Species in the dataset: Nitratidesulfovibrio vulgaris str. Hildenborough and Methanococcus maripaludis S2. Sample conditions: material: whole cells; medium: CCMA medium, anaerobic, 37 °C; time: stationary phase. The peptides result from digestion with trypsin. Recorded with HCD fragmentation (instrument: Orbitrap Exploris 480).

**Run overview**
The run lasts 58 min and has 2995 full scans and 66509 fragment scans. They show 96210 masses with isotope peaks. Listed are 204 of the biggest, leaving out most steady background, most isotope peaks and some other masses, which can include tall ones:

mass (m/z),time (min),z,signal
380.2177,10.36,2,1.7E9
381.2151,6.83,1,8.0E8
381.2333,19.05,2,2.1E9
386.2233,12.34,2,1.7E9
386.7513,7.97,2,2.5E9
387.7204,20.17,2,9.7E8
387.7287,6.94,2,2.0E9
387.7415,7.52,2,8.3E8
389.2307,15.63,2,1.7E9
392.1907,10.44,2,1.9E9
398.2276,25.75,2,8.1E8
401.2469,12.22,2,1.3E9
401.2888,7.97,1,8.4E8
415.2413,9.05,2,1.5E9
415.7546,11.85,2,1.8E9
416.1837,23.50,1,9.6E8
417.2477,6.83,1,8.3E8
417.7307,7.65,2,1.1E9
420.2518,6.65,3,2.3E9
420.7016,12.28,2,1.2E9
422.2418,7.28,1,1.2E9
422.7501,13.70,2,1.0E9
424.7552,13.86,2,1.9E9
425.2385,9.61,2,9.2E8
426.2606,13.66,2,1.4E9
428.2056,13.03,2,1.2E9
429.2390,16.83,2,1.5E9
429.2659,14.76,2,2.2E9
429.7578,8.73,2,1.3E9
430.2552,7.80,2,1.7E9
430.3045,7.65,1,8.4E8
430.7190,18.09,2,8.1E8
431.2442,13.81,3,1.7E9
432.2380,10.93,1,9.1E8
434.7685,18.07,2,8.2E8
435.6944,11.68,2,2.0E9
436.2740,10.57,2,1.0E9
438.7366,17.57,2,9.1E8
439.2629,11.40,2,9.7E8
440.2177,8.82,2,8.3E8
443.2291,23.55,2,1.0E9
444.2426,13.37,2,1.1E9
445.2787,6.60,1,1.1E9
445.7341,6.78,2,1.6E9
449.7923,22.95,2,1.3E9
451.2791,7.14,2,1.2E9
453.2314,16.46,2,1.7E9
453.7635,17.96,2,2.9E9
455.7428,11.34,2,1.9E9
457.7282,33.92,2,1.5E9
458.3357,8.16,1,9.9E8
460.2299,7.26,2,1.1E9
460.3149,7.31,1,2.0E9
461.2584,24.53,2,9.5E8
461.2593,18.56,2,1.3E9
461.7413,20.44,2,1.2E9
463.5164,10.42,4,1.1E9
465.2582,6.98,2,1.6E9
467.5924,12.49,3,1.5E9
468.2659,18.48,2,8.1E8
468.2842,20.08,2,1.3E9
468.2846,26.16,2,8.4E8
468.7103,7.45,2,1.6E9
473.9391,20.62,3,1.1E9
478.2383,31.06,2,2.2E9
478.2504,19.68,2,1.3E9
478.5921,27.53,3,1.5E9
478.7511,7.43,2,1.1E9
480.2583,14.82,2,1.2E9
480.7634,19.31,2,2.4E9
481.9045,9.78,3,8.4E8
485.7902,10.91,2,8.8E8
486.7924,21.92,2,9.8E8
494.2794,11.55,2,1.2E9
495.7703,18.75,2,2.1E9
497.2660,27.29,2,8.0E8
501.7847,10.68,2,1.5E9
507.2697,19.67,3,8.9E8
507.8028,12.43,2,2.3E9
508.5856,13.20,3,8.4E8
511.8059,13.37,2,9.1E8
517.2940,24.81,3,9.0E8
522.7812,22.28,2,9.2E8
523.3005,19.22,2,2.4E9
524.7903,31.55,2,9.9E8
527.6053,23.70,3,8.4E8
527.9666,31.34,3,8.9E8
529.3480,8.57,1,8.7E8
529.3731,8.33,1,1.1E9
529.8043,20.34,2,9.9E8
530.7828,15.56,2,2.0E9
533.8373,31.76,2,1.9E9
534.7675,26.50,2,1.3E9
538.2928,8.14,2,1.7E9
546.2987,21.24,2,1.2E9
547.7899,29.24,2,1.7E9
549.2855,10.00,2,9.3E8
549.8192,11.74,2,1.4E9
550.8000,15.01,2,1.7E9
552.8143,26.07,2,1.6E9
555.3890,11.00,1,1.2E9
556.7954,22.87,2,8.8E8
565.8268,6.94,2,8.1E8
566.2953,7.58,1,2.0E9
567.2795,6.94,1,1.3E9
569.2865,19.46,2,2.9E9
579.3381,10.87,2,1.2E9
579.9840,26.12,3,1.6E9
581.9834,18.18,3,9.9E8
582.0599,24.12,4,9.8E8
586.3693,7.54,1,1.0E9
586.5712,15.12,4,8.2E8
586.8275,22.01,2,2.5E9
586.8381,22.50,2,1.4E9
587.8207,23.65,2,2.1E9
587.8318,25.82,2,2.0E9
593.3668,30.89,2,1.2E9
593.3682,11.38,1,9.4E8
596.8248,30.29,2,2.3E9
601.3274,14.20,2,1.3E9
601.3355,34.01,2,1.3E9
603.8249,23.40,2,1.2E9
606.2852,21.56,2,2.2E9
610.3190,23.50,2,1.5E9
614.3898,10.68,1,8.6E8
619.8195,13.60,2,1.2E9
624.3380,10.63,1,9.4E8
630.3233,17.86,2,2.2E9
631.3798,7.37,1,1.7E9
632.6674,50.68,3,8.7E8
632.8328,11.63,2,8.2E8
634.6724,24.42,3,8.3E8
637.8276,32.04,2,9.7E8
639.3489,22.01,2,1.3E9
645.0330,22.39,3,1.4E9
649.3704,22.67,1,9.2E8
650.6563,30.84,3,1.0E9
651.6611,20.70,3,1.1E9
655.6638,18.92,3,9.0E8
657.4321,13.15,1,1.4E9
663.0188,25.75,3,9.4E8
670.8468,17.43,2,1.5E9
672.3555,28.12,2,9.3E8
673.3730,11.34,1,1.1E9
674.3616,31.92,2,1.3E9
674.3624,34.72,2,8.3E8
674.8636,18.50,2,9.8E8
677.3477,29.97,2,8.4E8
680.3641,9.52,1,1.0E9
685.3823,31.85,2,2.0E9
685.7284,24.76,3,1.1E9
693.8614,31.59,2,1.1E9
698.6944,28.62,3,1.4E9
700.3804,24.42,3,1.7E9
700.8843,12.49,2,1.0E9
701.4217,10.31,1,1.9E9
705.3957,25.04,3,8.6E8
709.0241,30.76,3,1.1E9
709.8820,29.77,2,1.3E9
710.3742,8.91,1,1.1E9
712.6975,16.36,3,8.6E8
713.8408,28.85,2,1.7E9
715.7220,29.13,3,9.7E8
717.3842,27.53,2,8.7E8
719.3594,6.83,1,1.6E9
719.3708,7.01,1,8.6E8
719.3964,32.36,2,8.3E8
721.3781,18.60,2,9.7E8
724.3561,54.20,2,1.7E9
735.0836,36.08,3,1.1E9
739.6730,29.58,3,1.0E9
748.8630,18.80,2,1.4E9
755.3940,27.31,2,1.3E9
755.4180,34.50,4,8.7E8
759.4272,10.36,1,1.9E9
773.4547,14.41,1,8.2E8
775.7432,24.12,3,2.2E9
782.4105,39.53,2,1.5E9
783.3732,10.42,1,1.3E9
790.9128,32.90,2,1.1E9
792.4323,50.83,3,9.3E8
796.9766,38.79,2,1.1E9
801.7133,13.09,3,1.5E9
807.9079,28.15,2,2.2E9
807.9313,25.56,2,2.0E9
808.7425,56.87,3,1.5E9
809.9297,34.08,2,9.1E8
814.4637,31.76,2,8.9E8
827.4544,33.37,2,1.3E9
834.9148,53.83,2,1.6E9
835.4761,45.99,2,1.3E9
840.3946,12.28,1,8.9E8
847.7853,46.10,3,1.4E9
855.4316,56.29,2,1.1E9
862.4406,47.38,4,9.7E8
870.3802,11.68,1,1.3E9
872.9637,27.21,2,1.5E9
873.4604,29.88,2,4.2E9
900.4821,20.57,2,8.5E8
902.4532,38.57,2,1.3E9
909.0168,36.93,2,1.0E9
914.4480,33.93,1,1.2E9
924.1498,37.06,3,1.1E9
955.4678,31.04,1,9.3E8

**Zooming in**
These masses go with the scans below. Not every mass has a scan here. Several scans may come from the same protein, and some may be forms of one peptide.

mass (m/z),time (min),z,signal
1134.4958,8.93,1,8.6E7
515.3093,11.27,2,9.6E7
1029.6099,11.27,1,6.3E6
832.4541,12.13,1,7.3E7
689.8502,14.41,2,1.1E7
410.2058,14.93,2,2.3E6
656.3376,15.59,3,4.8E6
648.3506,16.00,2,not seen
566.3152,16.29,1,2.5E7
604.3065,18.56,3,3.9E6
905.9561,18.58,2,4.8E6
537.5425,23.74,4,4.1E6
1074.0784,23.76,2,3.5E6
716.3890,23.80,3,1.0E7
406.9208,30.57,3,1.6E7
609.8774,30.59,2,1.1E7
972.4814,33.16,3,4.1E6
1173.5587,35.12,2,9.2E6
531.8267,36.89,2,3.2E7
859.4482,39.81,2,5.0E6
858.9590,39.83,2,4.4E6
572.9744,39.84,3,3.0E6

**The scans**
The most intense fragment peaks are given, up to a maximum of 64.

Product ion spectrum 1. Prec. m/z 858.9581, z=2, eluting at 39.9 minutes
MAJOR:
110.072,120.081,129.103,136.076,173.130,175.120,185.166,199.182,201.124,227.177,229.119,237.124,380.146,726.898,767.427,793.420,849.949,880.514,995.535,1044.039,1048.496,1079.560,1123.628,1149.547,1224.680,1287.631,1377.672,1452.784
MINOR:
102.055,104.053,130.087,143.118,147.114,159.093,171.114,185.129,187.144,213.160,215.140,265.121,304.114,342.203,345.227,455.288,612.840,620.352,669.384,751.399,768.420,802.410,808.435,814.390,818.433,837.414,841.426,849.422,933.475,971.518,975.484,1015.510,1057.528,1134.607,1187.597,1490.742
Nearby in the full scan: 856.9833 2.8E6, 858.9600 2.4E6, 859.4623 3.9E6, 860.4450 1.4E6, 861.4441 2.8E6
Best match: TYDLTKDIFQFGIR
Est. probability: 99%
Peaks accounted for: y1+ 175.12; y3+ 345.23; y5+ 620.35; y6+ 767.43; y7+ 880.51; y8+ 995.54; y9+ 1123.63; y10+ 1224.68; y10++ 612.84; y11++ 669.38; y12+ 1452.78; y12++ 726.90; y13++ 808.44; b2+ 265.12; b3+ 380.15; b7+ 837.41; b8-NH3+ 933.48; b9-H2O+ 1079.56; a2+ 237.12; prec-H2O++ 849.95; int GI-CO 143.12; int GI 171.11; int LT-CO 187.14; int DL-CO 201.12; int LT 215.14; int DL 229.12; imm F 120.08; imm Y 136.08
Another precursor seems to contribute: LILDLTDDGSLTDGLR [z=2] - b2+ 227.18; b4+ 455.29; y10+ 1048.50; y11+ 1149.55; y14+ 1490.74

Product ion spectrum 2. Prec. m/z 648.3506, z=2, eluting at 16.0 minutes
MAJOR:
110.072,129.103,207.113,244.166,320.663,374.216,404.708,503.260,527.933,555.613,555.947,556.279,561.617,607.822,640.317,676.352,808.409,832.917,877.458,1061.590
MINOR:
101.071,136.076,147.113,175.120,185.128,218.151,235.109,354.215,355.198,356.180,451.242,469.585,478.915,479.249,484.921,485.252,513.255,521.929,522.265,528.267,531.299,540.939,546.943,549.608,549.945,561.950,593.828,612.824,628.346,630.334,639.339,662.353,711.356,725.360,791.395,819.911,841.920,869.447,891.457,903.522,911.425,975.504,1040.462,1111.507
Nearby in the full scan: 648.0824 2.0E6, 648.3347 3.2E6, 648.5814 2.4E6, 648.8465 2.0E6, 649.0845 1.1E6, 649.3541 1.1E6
Best match: AYSASKDILEAK
Est. probability: 90%
Peaks accounted for: y1+ 147.11; y2+ 218.15; y8+ 903.52; y10+ 1061.59; y10++ 531.30; y11++ 612.82; b2+ 235.11; y1-H2O+ 129.10; a2+ 207.11; prec-H2O++ 639.34; imm Y 136.08
Another precursor seems to contribute: ARTALDRDALMHTETVPAHEAAGR [z=4] - y1+ 175.12; y4+ 374.22; y5+ 503.26; b6+ 628.35; y6+ 640.32; y7+ 711.36; y8+ 808.41

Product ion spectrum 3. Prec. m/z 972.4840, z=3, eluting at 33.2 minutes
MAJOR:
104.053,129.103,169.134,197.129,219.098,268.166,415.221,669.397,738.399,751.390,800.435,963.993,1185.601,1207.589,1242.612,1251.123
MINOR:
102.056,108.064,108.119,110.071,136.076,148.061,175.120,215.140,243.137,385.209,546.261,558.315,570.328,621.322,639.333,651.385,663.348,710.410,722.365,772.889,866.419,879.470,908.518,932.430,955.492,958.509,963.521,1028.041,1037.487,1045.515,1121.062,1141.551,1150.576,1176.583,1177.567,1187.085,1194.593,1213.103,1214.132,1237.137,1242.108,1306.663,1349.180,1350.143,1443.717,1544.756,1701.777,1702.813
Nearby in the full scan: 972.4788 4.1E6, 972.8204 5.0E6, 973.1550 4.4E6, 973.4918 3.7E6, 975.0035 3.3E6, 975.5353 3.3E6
Best match: EIAAGKVMPEDLALYRPAEGEEMPVAE
Est. probability: 99%
Peaks accounted for: y1+ 148.06; y2+ 219.10; y4+ 415.22; y5+ 546.26; b2+ 243.14; b4+ 385.21; b6+ 570.33; b7+ 669.40; b8+ 800.44; b11+ 1141.55; b13++ 663.35; b16++ 879.47; b18++ 963.52; b19++ 1028.04; b21++ 1121.06; b22++ 1185.60; b23++ 1251.12; b25++ 1349.18; b7-H2O+ 651.39; b22-H2O++ 1176.58; b23-H2O++ 1242.11; b23-NH3++ 1242.61; a1+ 102.06; a2+ 215.14; int PV-CO 169.13; int PV 197.13; int PVA 268.17; int PEDLAL 639.33; imm M 104.05; imm Y 136.08

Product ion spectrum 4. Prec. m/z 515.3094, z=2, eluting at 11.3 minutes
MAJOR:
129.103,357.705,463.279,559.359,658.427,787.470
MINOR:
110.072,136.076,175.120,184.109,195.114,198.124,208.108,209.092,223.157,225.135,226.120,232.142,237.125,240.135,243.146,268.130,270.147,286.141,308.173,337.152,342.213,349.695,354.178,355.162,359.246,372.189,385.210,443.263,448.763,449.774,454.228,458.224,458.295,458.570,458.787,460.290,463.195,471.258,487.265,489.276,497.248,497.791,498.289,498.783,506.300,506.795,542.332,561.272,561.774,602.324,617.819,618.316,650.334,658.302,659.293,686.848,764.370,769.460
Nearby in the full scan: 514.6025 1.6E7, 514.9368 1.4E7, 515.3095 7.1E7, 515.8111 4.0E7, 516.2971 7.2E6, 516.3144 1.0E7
Best match: NKEVVTALR
Est. probability: 99%
Peaks accounted for: y1+ 175.12; y3+ 359.25; y4+ 460.29; y5+ 559.36; y6+ 658.43; y7+ 787.47; b2+ 243.15; b3+ 372.19; b4+ 471.26; y3-NH3+ 342.21; y4-NH3+ 443.26; y5-NH3+ 542.33; y7-H2O+ 769.46; y8-NH3++ 449.77; b2-H2O+ 225.14; b2-NH3+ 226.12; b3-H2O+ 354.18; b3-NH3+ 355.16; b4-NH3+ 454.23; prec-H2O++ 506.30; prec-NH3++ 506.80

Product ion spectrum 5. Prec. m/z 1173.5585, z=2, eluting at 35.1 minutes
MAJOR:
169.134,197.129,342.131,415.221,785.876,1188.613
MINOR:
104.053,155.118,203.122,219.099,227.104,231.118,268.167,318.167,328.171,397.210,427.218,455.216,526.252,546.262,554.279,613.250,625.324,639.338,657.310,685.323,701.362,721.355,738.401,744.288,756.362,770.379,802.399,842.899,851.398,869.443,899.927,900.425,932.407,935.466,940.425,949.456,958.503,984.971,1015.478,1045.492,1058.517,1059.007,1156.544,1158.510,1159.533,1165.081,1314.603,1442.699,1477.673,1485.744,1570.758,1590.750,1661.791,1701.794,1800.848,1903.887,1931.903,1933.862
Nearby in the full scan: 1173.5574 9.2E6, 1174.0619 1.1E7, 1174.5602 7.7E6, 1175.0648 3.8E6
Compared with scan 3, the neutral mass is about 569.33 Da lighter. Recurring here: scan 3's y2+, y4+ and y5+.
Best match: VMPEDLALYRPAEGEEMPVAE
Est. probability: 99%
Peaks accounted for: y2+ 219.10; y3+ 318.17; y4+ 415.22; y5+ 546.26; y11+ 1158.51; y12+ 1314.60; y13+ 1477.67; y14+ 1590.75; y15+ 1661.79; y19++ 1058.52; b2+ 231.12; b3+ 328.17; b6+ 685.32; b7+ 756.36; b8+ 869.44; b10+ 1188.61; b13+ 1485.74; b16+ 1800.85; b17+ 1931.90; y4-H2O+ 397.21; a2+ 203.12; int PV-CO 169.13; int PV 197.13; int PE 227.10; int PVA 268.17; int PED 342.13; int PEDL 455.22; int PEDLA 526.25; int PAEGEE 613.25; int PEDLAL 639.34; imm M 104.05

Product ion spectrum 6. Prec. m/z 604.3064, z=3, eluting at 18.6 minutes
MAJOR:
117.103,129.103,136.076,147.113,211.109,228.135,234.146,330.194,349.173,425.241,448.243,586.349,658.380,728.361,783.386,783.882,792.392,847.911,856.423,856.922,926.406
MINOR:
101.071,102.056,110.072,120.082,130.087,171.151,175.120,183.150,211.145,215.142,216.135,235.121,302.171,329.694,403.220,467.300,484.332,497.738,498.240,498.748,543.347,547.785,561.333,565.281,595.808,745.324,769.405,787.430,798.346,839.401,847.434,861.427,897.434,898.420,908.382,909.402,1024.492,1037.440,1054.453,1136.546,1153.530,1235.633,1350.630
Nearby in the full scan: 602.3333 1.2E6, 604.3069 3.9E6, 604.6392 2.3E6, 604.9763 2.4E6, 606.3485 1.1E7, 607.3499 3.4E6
Best match: VQQYREGYEPLVDSK
Est. probability: 99%
Peaks accounted for: y1+ 147.11; y2+ 234.15; y3+ 349.17; y4+ 448.24; y5+ 561.33; y6+ 658.38; y6++ 329.69; y7+ 787.43; y10+ 1136.55; y12++ 728.36; y13++ 792.39; y14++ 856.42; b2+ 228.14; b7+ 861.43; b8+ 1024.49; b9+ 1153.53; y1-H2O+ 129.10; y1-NH3+ 130.09; y2-H2O+ 216.14; y7-H2O+ 769.41; y13-H2O++ 783.39; y13-NH3++ 783.88; y14-NH3++ 847.91; b2-NH3+ 211.11; int PL-CO 183.15; int PL 211.15; int PLVD 425.24; imm Q 101.07; imm E 102.06; imm Y 136.08; y14++ 13C 856.92

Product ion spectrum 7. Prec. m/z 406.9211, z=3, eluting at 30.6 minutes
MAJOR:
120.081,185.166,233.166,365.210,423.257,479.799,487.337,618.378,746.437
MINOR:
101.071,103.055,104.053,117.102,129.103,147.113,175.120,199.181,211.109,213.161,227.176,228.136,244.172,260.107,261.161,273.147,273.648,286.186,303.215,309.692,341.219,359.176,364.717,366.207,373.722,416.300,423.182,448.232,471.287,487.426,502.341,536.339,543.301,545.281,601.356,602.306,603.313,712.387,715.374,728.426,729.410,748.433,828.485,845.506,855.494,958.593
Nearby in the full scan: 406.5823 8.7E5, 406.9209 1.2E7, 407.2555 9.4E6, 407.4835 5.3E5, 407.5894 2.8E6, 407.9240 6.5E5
Best match: FLLVQMAIKR
Est. probability: 99%
Peaks accounted for: y1+ 175.12; y2+ 303.22; y3+ 416.30; y4+ 487.34; y4++ 244.17; y5+ 618.38; y5++ 309.69; y6+ 746.44; y6++ 373.72; y7+ 845.51; y7++ 423.26; y8+ 958.59; y8++ 479.80; y9++ 536.34; b2+ 261.16; y2-NH3+ 286.19; y5-NH3+ 601.36; y6-NH3+ 729.41; y6-NH3++ 365.21; y7-NH3+ 828.49; y8-NH3++ 471.29; a2+ 233.17; int LV-CO 185.17; int LL-CO 199.18; int LV 213.16; int LL 227.18; int VQ 228.14; int QM 260.11; int LVQ 341.22; int VQM 359.18; imm Q 101.07; imm M 104.05; imm F 120.08
Another precursor seems to contribute: KLIFIGPSWR [z=3] - y3+ 448.23; b4+ 502.34; y4+ 545.28; y5+ 602.31

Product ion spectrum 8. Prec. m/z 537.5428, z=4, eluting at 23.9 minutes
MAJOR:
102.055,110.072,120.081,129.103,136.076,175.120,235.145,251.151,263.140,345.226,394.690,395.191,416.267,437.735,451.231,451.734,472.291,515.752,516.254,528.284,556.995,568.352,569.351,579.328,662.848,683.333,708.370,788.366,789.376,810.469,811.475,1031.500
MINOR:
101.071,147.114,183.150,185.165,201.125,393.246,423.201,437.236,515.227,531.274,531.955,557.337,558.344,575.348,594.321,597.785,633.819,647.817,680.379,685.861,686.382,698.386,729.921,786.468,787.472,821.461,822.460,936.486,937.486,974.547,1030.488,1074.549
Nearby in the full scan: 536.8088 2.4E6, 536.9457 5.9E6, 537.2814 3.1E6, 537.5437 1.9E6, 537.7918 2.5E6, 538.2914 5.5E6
Best match: EGYEPLVDSKNKEVVTALR
Est. probability: 90%
Peaks accounted for: y1+ 175.12; y7+ 787.47; y13++ 729.92; y14++ 786.47; y15+++ 557.00; a1+ 102.06; imm Y 136.08
Another precursor seems to contribute: GDIHLHDLEYAAVR [z=3] - y3+ 345.23; y4+ 416.27; b4+ 423.20; y5+ 579.33; y6+ 708.37; y7+ 821.46; y8+ 936.49

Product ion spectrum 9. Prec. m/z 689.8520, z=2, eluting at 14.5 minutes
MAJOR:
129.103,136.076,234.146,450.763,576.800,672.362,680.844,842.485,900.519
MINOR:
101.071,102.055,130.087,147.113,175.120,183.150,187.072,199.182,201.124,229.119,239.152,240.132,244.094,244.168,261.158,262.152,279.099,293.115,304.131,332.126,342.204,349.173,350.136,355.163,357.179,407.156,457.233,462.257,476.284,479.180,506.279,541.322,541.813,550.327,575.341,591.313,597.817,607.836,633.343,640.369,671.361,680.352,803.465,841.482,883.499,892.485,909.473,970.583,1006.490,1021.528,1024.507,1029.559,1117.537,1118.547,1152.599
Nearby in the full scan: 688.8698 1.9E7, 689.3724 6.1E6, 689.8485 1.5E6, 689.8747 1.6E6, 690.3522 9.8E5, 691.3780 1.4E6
Best match: EGYEPLVDSKNK
Est. probability: 99%
Peaks accounted for: y1+ 147.11; y2+ 261.16; y4+ 476.28; y5+ 591.31; y7+ 803.47; y8+ 900.52; y8++ 450.76; y9+ 1029.56; b2+ 187.07; b3+ 350.14; b4+ 479.18; b10+ 1118.55; y1-H2O+ 129.10; y1-NH3+ 130.09; y8-NH3+ 883.50; y9-H2O++ 506.28; b3-H2O+ 332.13; a1+ 102.06; prec-H2O++ 680.84; int YE 293.12; int PLVDSK 640.37; imm Y 136.08

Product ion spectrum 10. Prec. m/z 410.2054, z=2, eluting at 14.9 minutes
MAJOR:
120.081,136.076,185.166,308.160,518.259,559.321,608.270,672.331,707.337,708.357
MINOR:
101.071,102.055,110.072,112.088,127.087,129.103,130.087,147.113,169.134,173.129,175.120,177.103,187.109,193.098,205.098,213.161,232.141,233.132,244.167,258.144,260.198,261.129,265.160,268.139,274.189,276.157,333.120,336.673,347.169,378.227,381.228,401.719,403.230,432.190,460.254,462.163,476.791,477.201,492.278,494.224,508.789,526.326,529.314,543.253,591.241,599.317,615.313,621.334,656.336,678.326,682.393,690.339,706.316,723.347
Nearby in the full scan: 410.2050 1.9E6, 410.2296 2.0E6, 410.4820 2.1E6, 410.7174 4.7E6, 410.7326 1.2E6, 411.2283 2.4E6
Best match: FGPDEVR
Est. probability: 99%
Peaks accounted for: y1+ 175.12; y2+ 274.19; y3+ 403.23; y4+ 518.26; y5+ 615.31; y5++ 308.16; y6+ 672.33; y6++ 336.67; b2+ 205.10; a2+ 177.10; imm E 102.06; imm R-NH3 112.09; imm F 120.08

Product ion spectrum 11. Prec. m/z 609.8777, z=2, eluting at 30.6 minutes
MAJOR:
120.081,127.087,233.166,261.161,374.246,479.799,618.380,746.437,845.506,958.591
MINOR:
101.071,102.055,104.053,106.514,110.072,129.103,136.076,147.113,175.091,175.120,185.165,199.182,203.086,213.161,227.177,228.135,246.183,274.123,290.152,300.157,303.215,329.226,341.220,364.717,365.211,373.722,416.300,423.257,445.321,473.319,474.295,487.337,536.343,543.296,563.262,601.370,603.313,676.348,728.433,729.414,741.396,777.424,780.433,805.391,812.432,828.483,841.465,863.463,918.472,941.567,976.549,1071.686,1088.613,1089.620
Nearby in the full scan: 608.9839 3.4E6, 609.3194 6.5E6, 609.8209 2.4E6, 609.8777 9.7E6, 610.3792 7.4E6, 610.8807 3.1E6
The same neutral mass as scan 7, in a different charge state and at about the same time. The peaks in common include that scan's y5+, y6+, y6++, y7+, y7++, y8+, y8++ and y9++.
Best match: FLLVQMAIKR
Est. probability: 99%
Peaks accounted for: y1+ 175.12; y2+ 303.22; y3+ 416.30; y4+ 487.34; y5+ 618.38; y6+ 746.44; y6++ 373.72; y7+ 845.51; y7++ 423.26; y8+ 958.59; y8++ 479.80; y9++ 536.34; b2+ 261.16; b3+ 374.25; b4+ 473.32; b5+ 601.37; y6-NH3+ 729.41; y6-NH3++ 365.21; y7-NH3+ 828.48; y8-NH3+ 941.57; a2+ 233.17; a4+ 445.32; int MA-CO 175.09; int LV-CO 185.17; int LL-CO 199.18; int MA 203.09; int LV 213.16; int LL 227.18; int VQ 228.14; int LVQ 341.22; imm Q 101.07; imm M 104.05; imm F 120.08

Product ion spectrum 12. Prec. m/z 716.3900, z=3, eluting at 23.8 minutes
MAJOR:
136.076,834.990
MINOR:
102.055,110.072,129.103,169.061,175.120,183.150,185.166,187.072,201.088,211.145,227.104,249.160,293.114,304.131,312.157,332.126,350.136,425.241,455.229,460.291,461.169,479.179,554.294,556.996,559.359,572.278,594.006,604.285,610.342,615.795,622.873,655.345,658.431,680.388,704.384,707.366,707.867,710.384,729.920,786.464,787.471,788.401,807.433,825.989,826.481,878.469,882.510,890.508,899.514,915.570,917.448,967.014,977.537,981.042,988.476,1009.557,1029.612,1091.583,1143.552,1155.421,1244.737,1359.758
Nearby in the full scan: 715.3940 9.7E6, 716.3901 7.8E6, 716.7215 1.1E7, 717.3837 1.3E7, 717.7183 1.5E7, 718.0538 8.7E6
The same neutral mass as scan 8, at another charge and at about the same time. Shared peaks include scan 8's y1+, y7+, y13++ and y14++.
Best match: EGYEPLVDSKNKEVVTALR
Est. probability: 99%
Peaks accounted for: y1+ 175.12; y4+ 460.29; y5+ 559.36; y6+ 658.43; y7+ 787.47; y8+ 915.57; y9+ 1029.61; y11+ 1244.74; y11++ 622.87; y12+ 1359.76; y12++ 680.39; y13++ 729.92; y14++ 786.46; y15++ 834.99; y16++ 899.51; y17++ 981.04; y18++ 1009.56; b2+ 187.07; b3+ 350.14; b4+ 479.18; y15-H2O++ 825.99; y15-NH3++ 826.48; y16-H2O++ 890.51; b2-H2O+ 169.06; b3-H2O+ 332.13; b4-H2O+ 461.17; a1+ 102.06; prec-H2O+++ 710.38; int PL-CO 183.15; int PL 211.15; int EP 227.10; int YE 293.11; int PLVD 425.24; imm Y 136.08

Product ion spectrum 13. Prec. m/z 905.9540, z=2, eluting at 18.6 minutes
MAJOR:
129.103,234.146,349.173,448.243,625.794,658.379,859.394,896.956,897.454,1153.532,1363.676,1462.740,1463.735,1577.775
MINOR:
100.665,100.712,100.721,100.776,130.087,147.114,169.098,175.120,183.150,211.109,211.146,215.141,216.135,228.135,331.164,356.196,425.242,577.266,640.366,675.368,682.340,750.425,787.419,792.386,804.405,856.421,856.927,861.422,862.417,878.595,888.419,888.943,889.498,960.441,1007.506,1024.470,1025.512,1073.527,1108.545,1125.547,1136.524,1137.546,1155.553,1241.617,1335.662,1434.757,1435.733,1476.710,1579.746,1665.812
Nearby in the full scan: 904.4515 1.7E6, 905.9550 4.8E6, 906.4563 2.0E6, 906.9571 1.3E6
The same neutral mass as scan 6, at another charge and at about the same time. Recurring here: scan 6's y1+, y2+, y3+, y4+, y6+, y7+, y13++ and y14++.
Best match: VQQYREGYEPLVDSK
Est. probability: 99%
Peaks accounted for: y1+ 147.11; y2+ 234.15; y3+ 349.17; y4+ 448.24; y6+ 658.38; y7+ 787.42; y9+ 1007.51; y13++ 792.39; y14++ 856.42; b2+ 228.14; b3+ 356.20; b5+ 675.37; b6+ 804.41; b7+ 861.42; b9+ 1153.53; b9++ 577.27; b10++ 625.79; b11+ 1363.68; b11++ 682.34; b12+ 1462.74; b13+ 1577.78; y1-H2O+ 129.10; y1-NH3+ 130.09; y2-H2O+ 216.14; y3-H2O+ 331.16; y6-H2O+ 640.37; b2-NH3+ 211.11; prec-H2O++ 896.96; prec-NH3++ 897.45; int PL-CO 183.15; int PL 211.15; int PLVD 425.24; y14++ 13C 856.93; b12+ 13C 1463.74

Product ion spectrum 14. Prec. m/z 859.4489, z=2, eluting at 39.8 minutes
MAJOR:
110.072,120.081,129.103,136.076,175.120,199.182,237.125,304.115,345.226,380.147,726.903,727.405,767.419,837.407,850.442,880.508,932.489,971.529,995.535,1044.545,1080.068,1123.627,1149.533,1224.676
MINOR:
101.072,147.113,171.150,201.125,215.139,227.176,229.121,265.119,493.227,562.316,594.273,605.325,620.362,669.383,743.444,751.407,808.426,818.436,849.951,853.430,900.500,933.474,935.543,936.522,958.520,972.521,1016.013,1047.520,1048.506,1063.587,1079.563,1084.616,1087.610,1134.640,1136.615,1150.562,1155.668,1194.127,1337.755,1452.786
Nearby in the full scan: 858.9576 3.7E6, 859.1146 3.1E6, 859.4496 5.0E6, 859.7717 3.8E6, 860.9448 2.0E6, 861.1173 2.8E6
Best match: TYDLTKDIFQFGIR at M+1
Est. probability: 90%
Peaks accounted for: y1+ 175.12; y3+ 345.23; y5+ 620.36; y6+ 767.42; y7+ 880.51; y8+ 995.54; y9+ 1123.63; y9++ 562.32; y10+ 1224.68; y11+ 1337.76; y11++ 669.38; y12+ 1452.79; y12++ 726.90; y13++ 808.43; b2+ 265.12; b3+ 380.15; b4+ 493.23; b5+ 594.27; b7+ 837.41; b8-H2O+ 932.49; b8-NH3+ 933.47; a2+ 237.13; prec-H2O++ 849.95; prec-NH3++ 850.44; int LT 215.14; imm Q 101.07; imm F 120.08; imm Y 136.08; y12++ 13C 727.41

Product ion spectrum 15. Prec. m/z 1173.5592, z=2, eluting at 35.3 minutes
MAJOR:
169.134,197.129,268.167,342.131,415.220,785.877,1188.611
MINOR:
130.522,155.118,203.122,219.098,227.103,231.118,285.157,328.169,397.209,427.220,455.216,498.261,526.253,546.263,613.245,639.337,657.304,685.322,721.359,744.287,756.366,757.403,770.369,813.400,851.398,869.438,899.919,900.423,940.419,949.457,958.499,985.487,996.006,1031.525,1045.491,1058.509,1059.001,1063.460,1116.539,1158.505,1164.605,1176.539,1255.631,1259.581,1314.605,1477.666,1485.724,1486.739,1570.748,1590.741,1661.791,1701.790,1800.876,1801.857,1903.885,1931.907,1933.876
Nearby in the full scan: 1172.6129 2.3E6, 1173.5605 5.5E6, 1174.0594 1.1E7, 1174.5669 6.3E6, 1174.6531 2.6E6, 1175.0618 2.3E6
Same precursor as scan 5 and at about the same time. Recurring here: that scan's y4+, y5+, y11+, y12+, y13+, y14+, y15+ and y19++.
Best match: VMPEDLALYRPAEGEEMPVAE
Est. probability: 99%
Peaks accounted for: y2+ 219.10; y4+ 415.22; y5+ 546.26; y11+ 1158.51; y12+ 1314.61; y13+ 1477.67; y14+ 1590.74; y15+ 1661.79; y19++ 1058.51; b2+ 231.12; b3+ 328.17; b6+ 685.32; b7+ 756.37; b8+ 869.44; b10+ 1188.61; b13+ 1485.72; b16+ 1800.88; b17+ 1931.91; y4-H2O+ 397.21; y6-H2O+ 657.30; a2+ 203.12; int PV-CO 169.13; int PV 197.13; int PE 227.10; int PVA 268.17; int PED 342.13; int PEDL 455.22; int PEDLA 526.25; int PAEGEE 613.25; int PEDLAL 639.34; b13+ 13C 1486.74

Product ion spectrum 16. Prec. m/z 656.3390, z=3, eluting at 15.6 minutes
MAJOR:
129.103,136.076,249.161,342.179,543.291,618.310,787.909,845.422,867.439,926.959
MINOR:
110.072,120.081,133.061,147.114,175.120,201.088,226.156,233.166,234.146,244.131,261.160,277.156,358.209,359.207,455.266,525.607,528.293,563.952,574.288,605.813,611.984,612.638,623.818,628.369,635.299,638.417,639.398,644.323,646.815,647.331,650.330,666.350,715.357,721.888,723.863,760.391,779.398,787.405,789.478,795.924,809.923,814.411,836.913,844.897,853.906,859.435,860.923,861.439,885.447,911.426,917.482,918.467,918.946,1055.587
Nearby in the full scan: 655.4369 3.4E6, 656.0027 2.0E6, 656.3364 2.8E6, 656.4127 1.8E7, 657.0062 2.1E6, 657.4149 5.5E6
Compared with scan 13, the neutral mass is about 156.10 Da heavier. The peaks in common include scan 13's y1+ and y2+. Shifted by that mass, divided by the ion's charge: scan 13's b11++ to 760.39 (b12++ here).
Best match: RVQQYREGYEPLVDSK
Est. probability: 80%
Peaks accounted for: y1+ 147.11; y2+ 234.15; b12++ 760.39; b13++ 809.92; b14++ 867.44; y1-H2O+ 129.10; b2-NH3++ 120.08; prec-H2O+++ 650.33; imm Y 136.08

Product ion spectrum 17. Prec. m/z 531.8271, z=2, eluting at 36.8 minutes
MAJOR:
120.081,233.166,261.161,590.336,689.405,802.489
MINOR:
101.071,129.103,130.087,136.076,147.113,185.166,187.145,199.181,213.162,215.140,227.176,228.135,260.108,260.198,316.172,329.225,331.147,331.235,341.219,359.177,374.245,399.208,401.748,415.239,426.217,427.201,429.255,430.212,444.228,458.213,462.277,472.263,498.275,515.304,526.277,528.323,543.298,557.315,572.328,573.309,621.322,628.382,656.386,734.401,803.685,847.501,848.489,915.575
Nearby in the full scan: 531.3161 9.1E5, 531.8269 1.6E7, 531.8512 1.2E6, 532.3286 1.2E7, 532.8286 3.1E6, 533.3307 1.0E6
Compared with scan 11, this peptide measures about 156.10 Da lighter. Shared peaks include scan 11's b2+ and b3+. Shifted by that mass: scan 11's y2+ to 147.11 (y1+ here), y3+ to 260.20 (y2+ here), y4+ to 331.24 (y3+ here), y5+ to 462.28 (y4+ here), y6+ to 590.34 (y5+ here).
Best match: FLLVQMAIK
Est. probability: 99%
Peaks accounted for: y1+ 147.11; y2+ 260.20; y3+ 331.24; y4+ 462.28; y5+ 590.34; y6+ 689.41; y7+ 802.49; y7++ 401.75; y8+ 915.58; b2+ 261.16; b3+ 374.25; y1-H2O+ 129.10; y1-NH3+ 130.09; y5-NH3+ 573.31; a2+ 233.17; int LV-CO 185.17; int LL-CO 199.18; int LV 213.16; int LL 227.18; int VQ 228.14; int QM 260.11; int MAI 316.17; int QMA 331.15; int LVQ 341.22; int VQM 359.18; int VQMA 430.21; int QMAI 444.23; int LVQM 472.26; imm Q 101.07; imm F 120.08

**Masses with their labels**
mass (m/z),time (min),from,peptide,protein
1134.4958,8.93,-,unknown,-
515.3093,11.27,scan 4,NKEVVTALR,rpoZ
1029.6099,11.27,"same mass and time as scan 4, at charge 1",NKEVVTALR,rpoZ
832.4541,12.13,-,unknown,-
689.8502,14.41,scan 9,EGYEPLVDSKNK,rpoZ
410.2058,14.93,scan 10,FGPDEVR,Arginase (Q6LWW9)
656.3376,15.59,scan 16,RVQQYREGYEPLVDSK (uncertain),"rpoZ, if the peptide is right"
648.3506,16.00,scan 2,AYSASKDILEAK,Arginase (Q6LWW9)
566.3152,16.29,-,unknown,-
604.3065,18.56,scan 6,VQQYREGYEPLVDSK,rpoZ
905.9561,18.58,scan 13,VQQYREGYEPLVDSK,rpoZ
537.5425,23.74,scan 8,EGYEPLVDSKNKEVVTALR,rpoZ
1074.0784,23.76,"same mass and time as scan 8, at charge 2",EGYEPLVDSKNKEVVTALR,rpoZ
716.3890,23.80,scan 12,EGYEPLVDSKNKEVVTALR,rpoZ
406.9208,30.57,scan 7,FLLVQMAIKR,rpoZ
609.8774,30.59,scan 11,FLLVQMAIKR,rpoZ
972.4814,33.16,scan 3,EIAAGKVMPEDLALYRPAEGEEMPVAE,rpoZ
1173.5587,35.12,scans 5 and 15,VMPEDLALYRPAEGEEMPVAE,rpoZ
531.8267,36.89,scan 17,FLLVQMAIK,rpoZ
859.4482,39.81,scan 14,TYDLTKDIFQFGIR at M+1,Arginase (Q6LWW9)
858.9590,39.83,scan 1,TYDLTKDIFQFGIR,Arginase (Q6LWW9)
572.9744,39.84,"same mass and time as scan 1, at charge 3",TYDLTKDIFQFGIR,Arginase (Q6LWW9)

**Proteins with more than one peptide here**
- Scans 1, 2, 10 and 14: 3 peptides of Arginase (MMP1585, Q6LWW9, Methanococcus maripaludis). These scans cover residues 40-46, 87-98 and 154-167 of its 282 residues.
- Scans 3, 4, 5, 6, 7, 8, 9, 11, 12, 13, 15 and 17: 8 peptides of DNA-directed RNA polymerase subunit omega (rpoZ, Q725M7, Nitratidesulfovibrio vulgaris). These scans cover residues 17-77 of its 77 residues. Scan 16 may belong here too.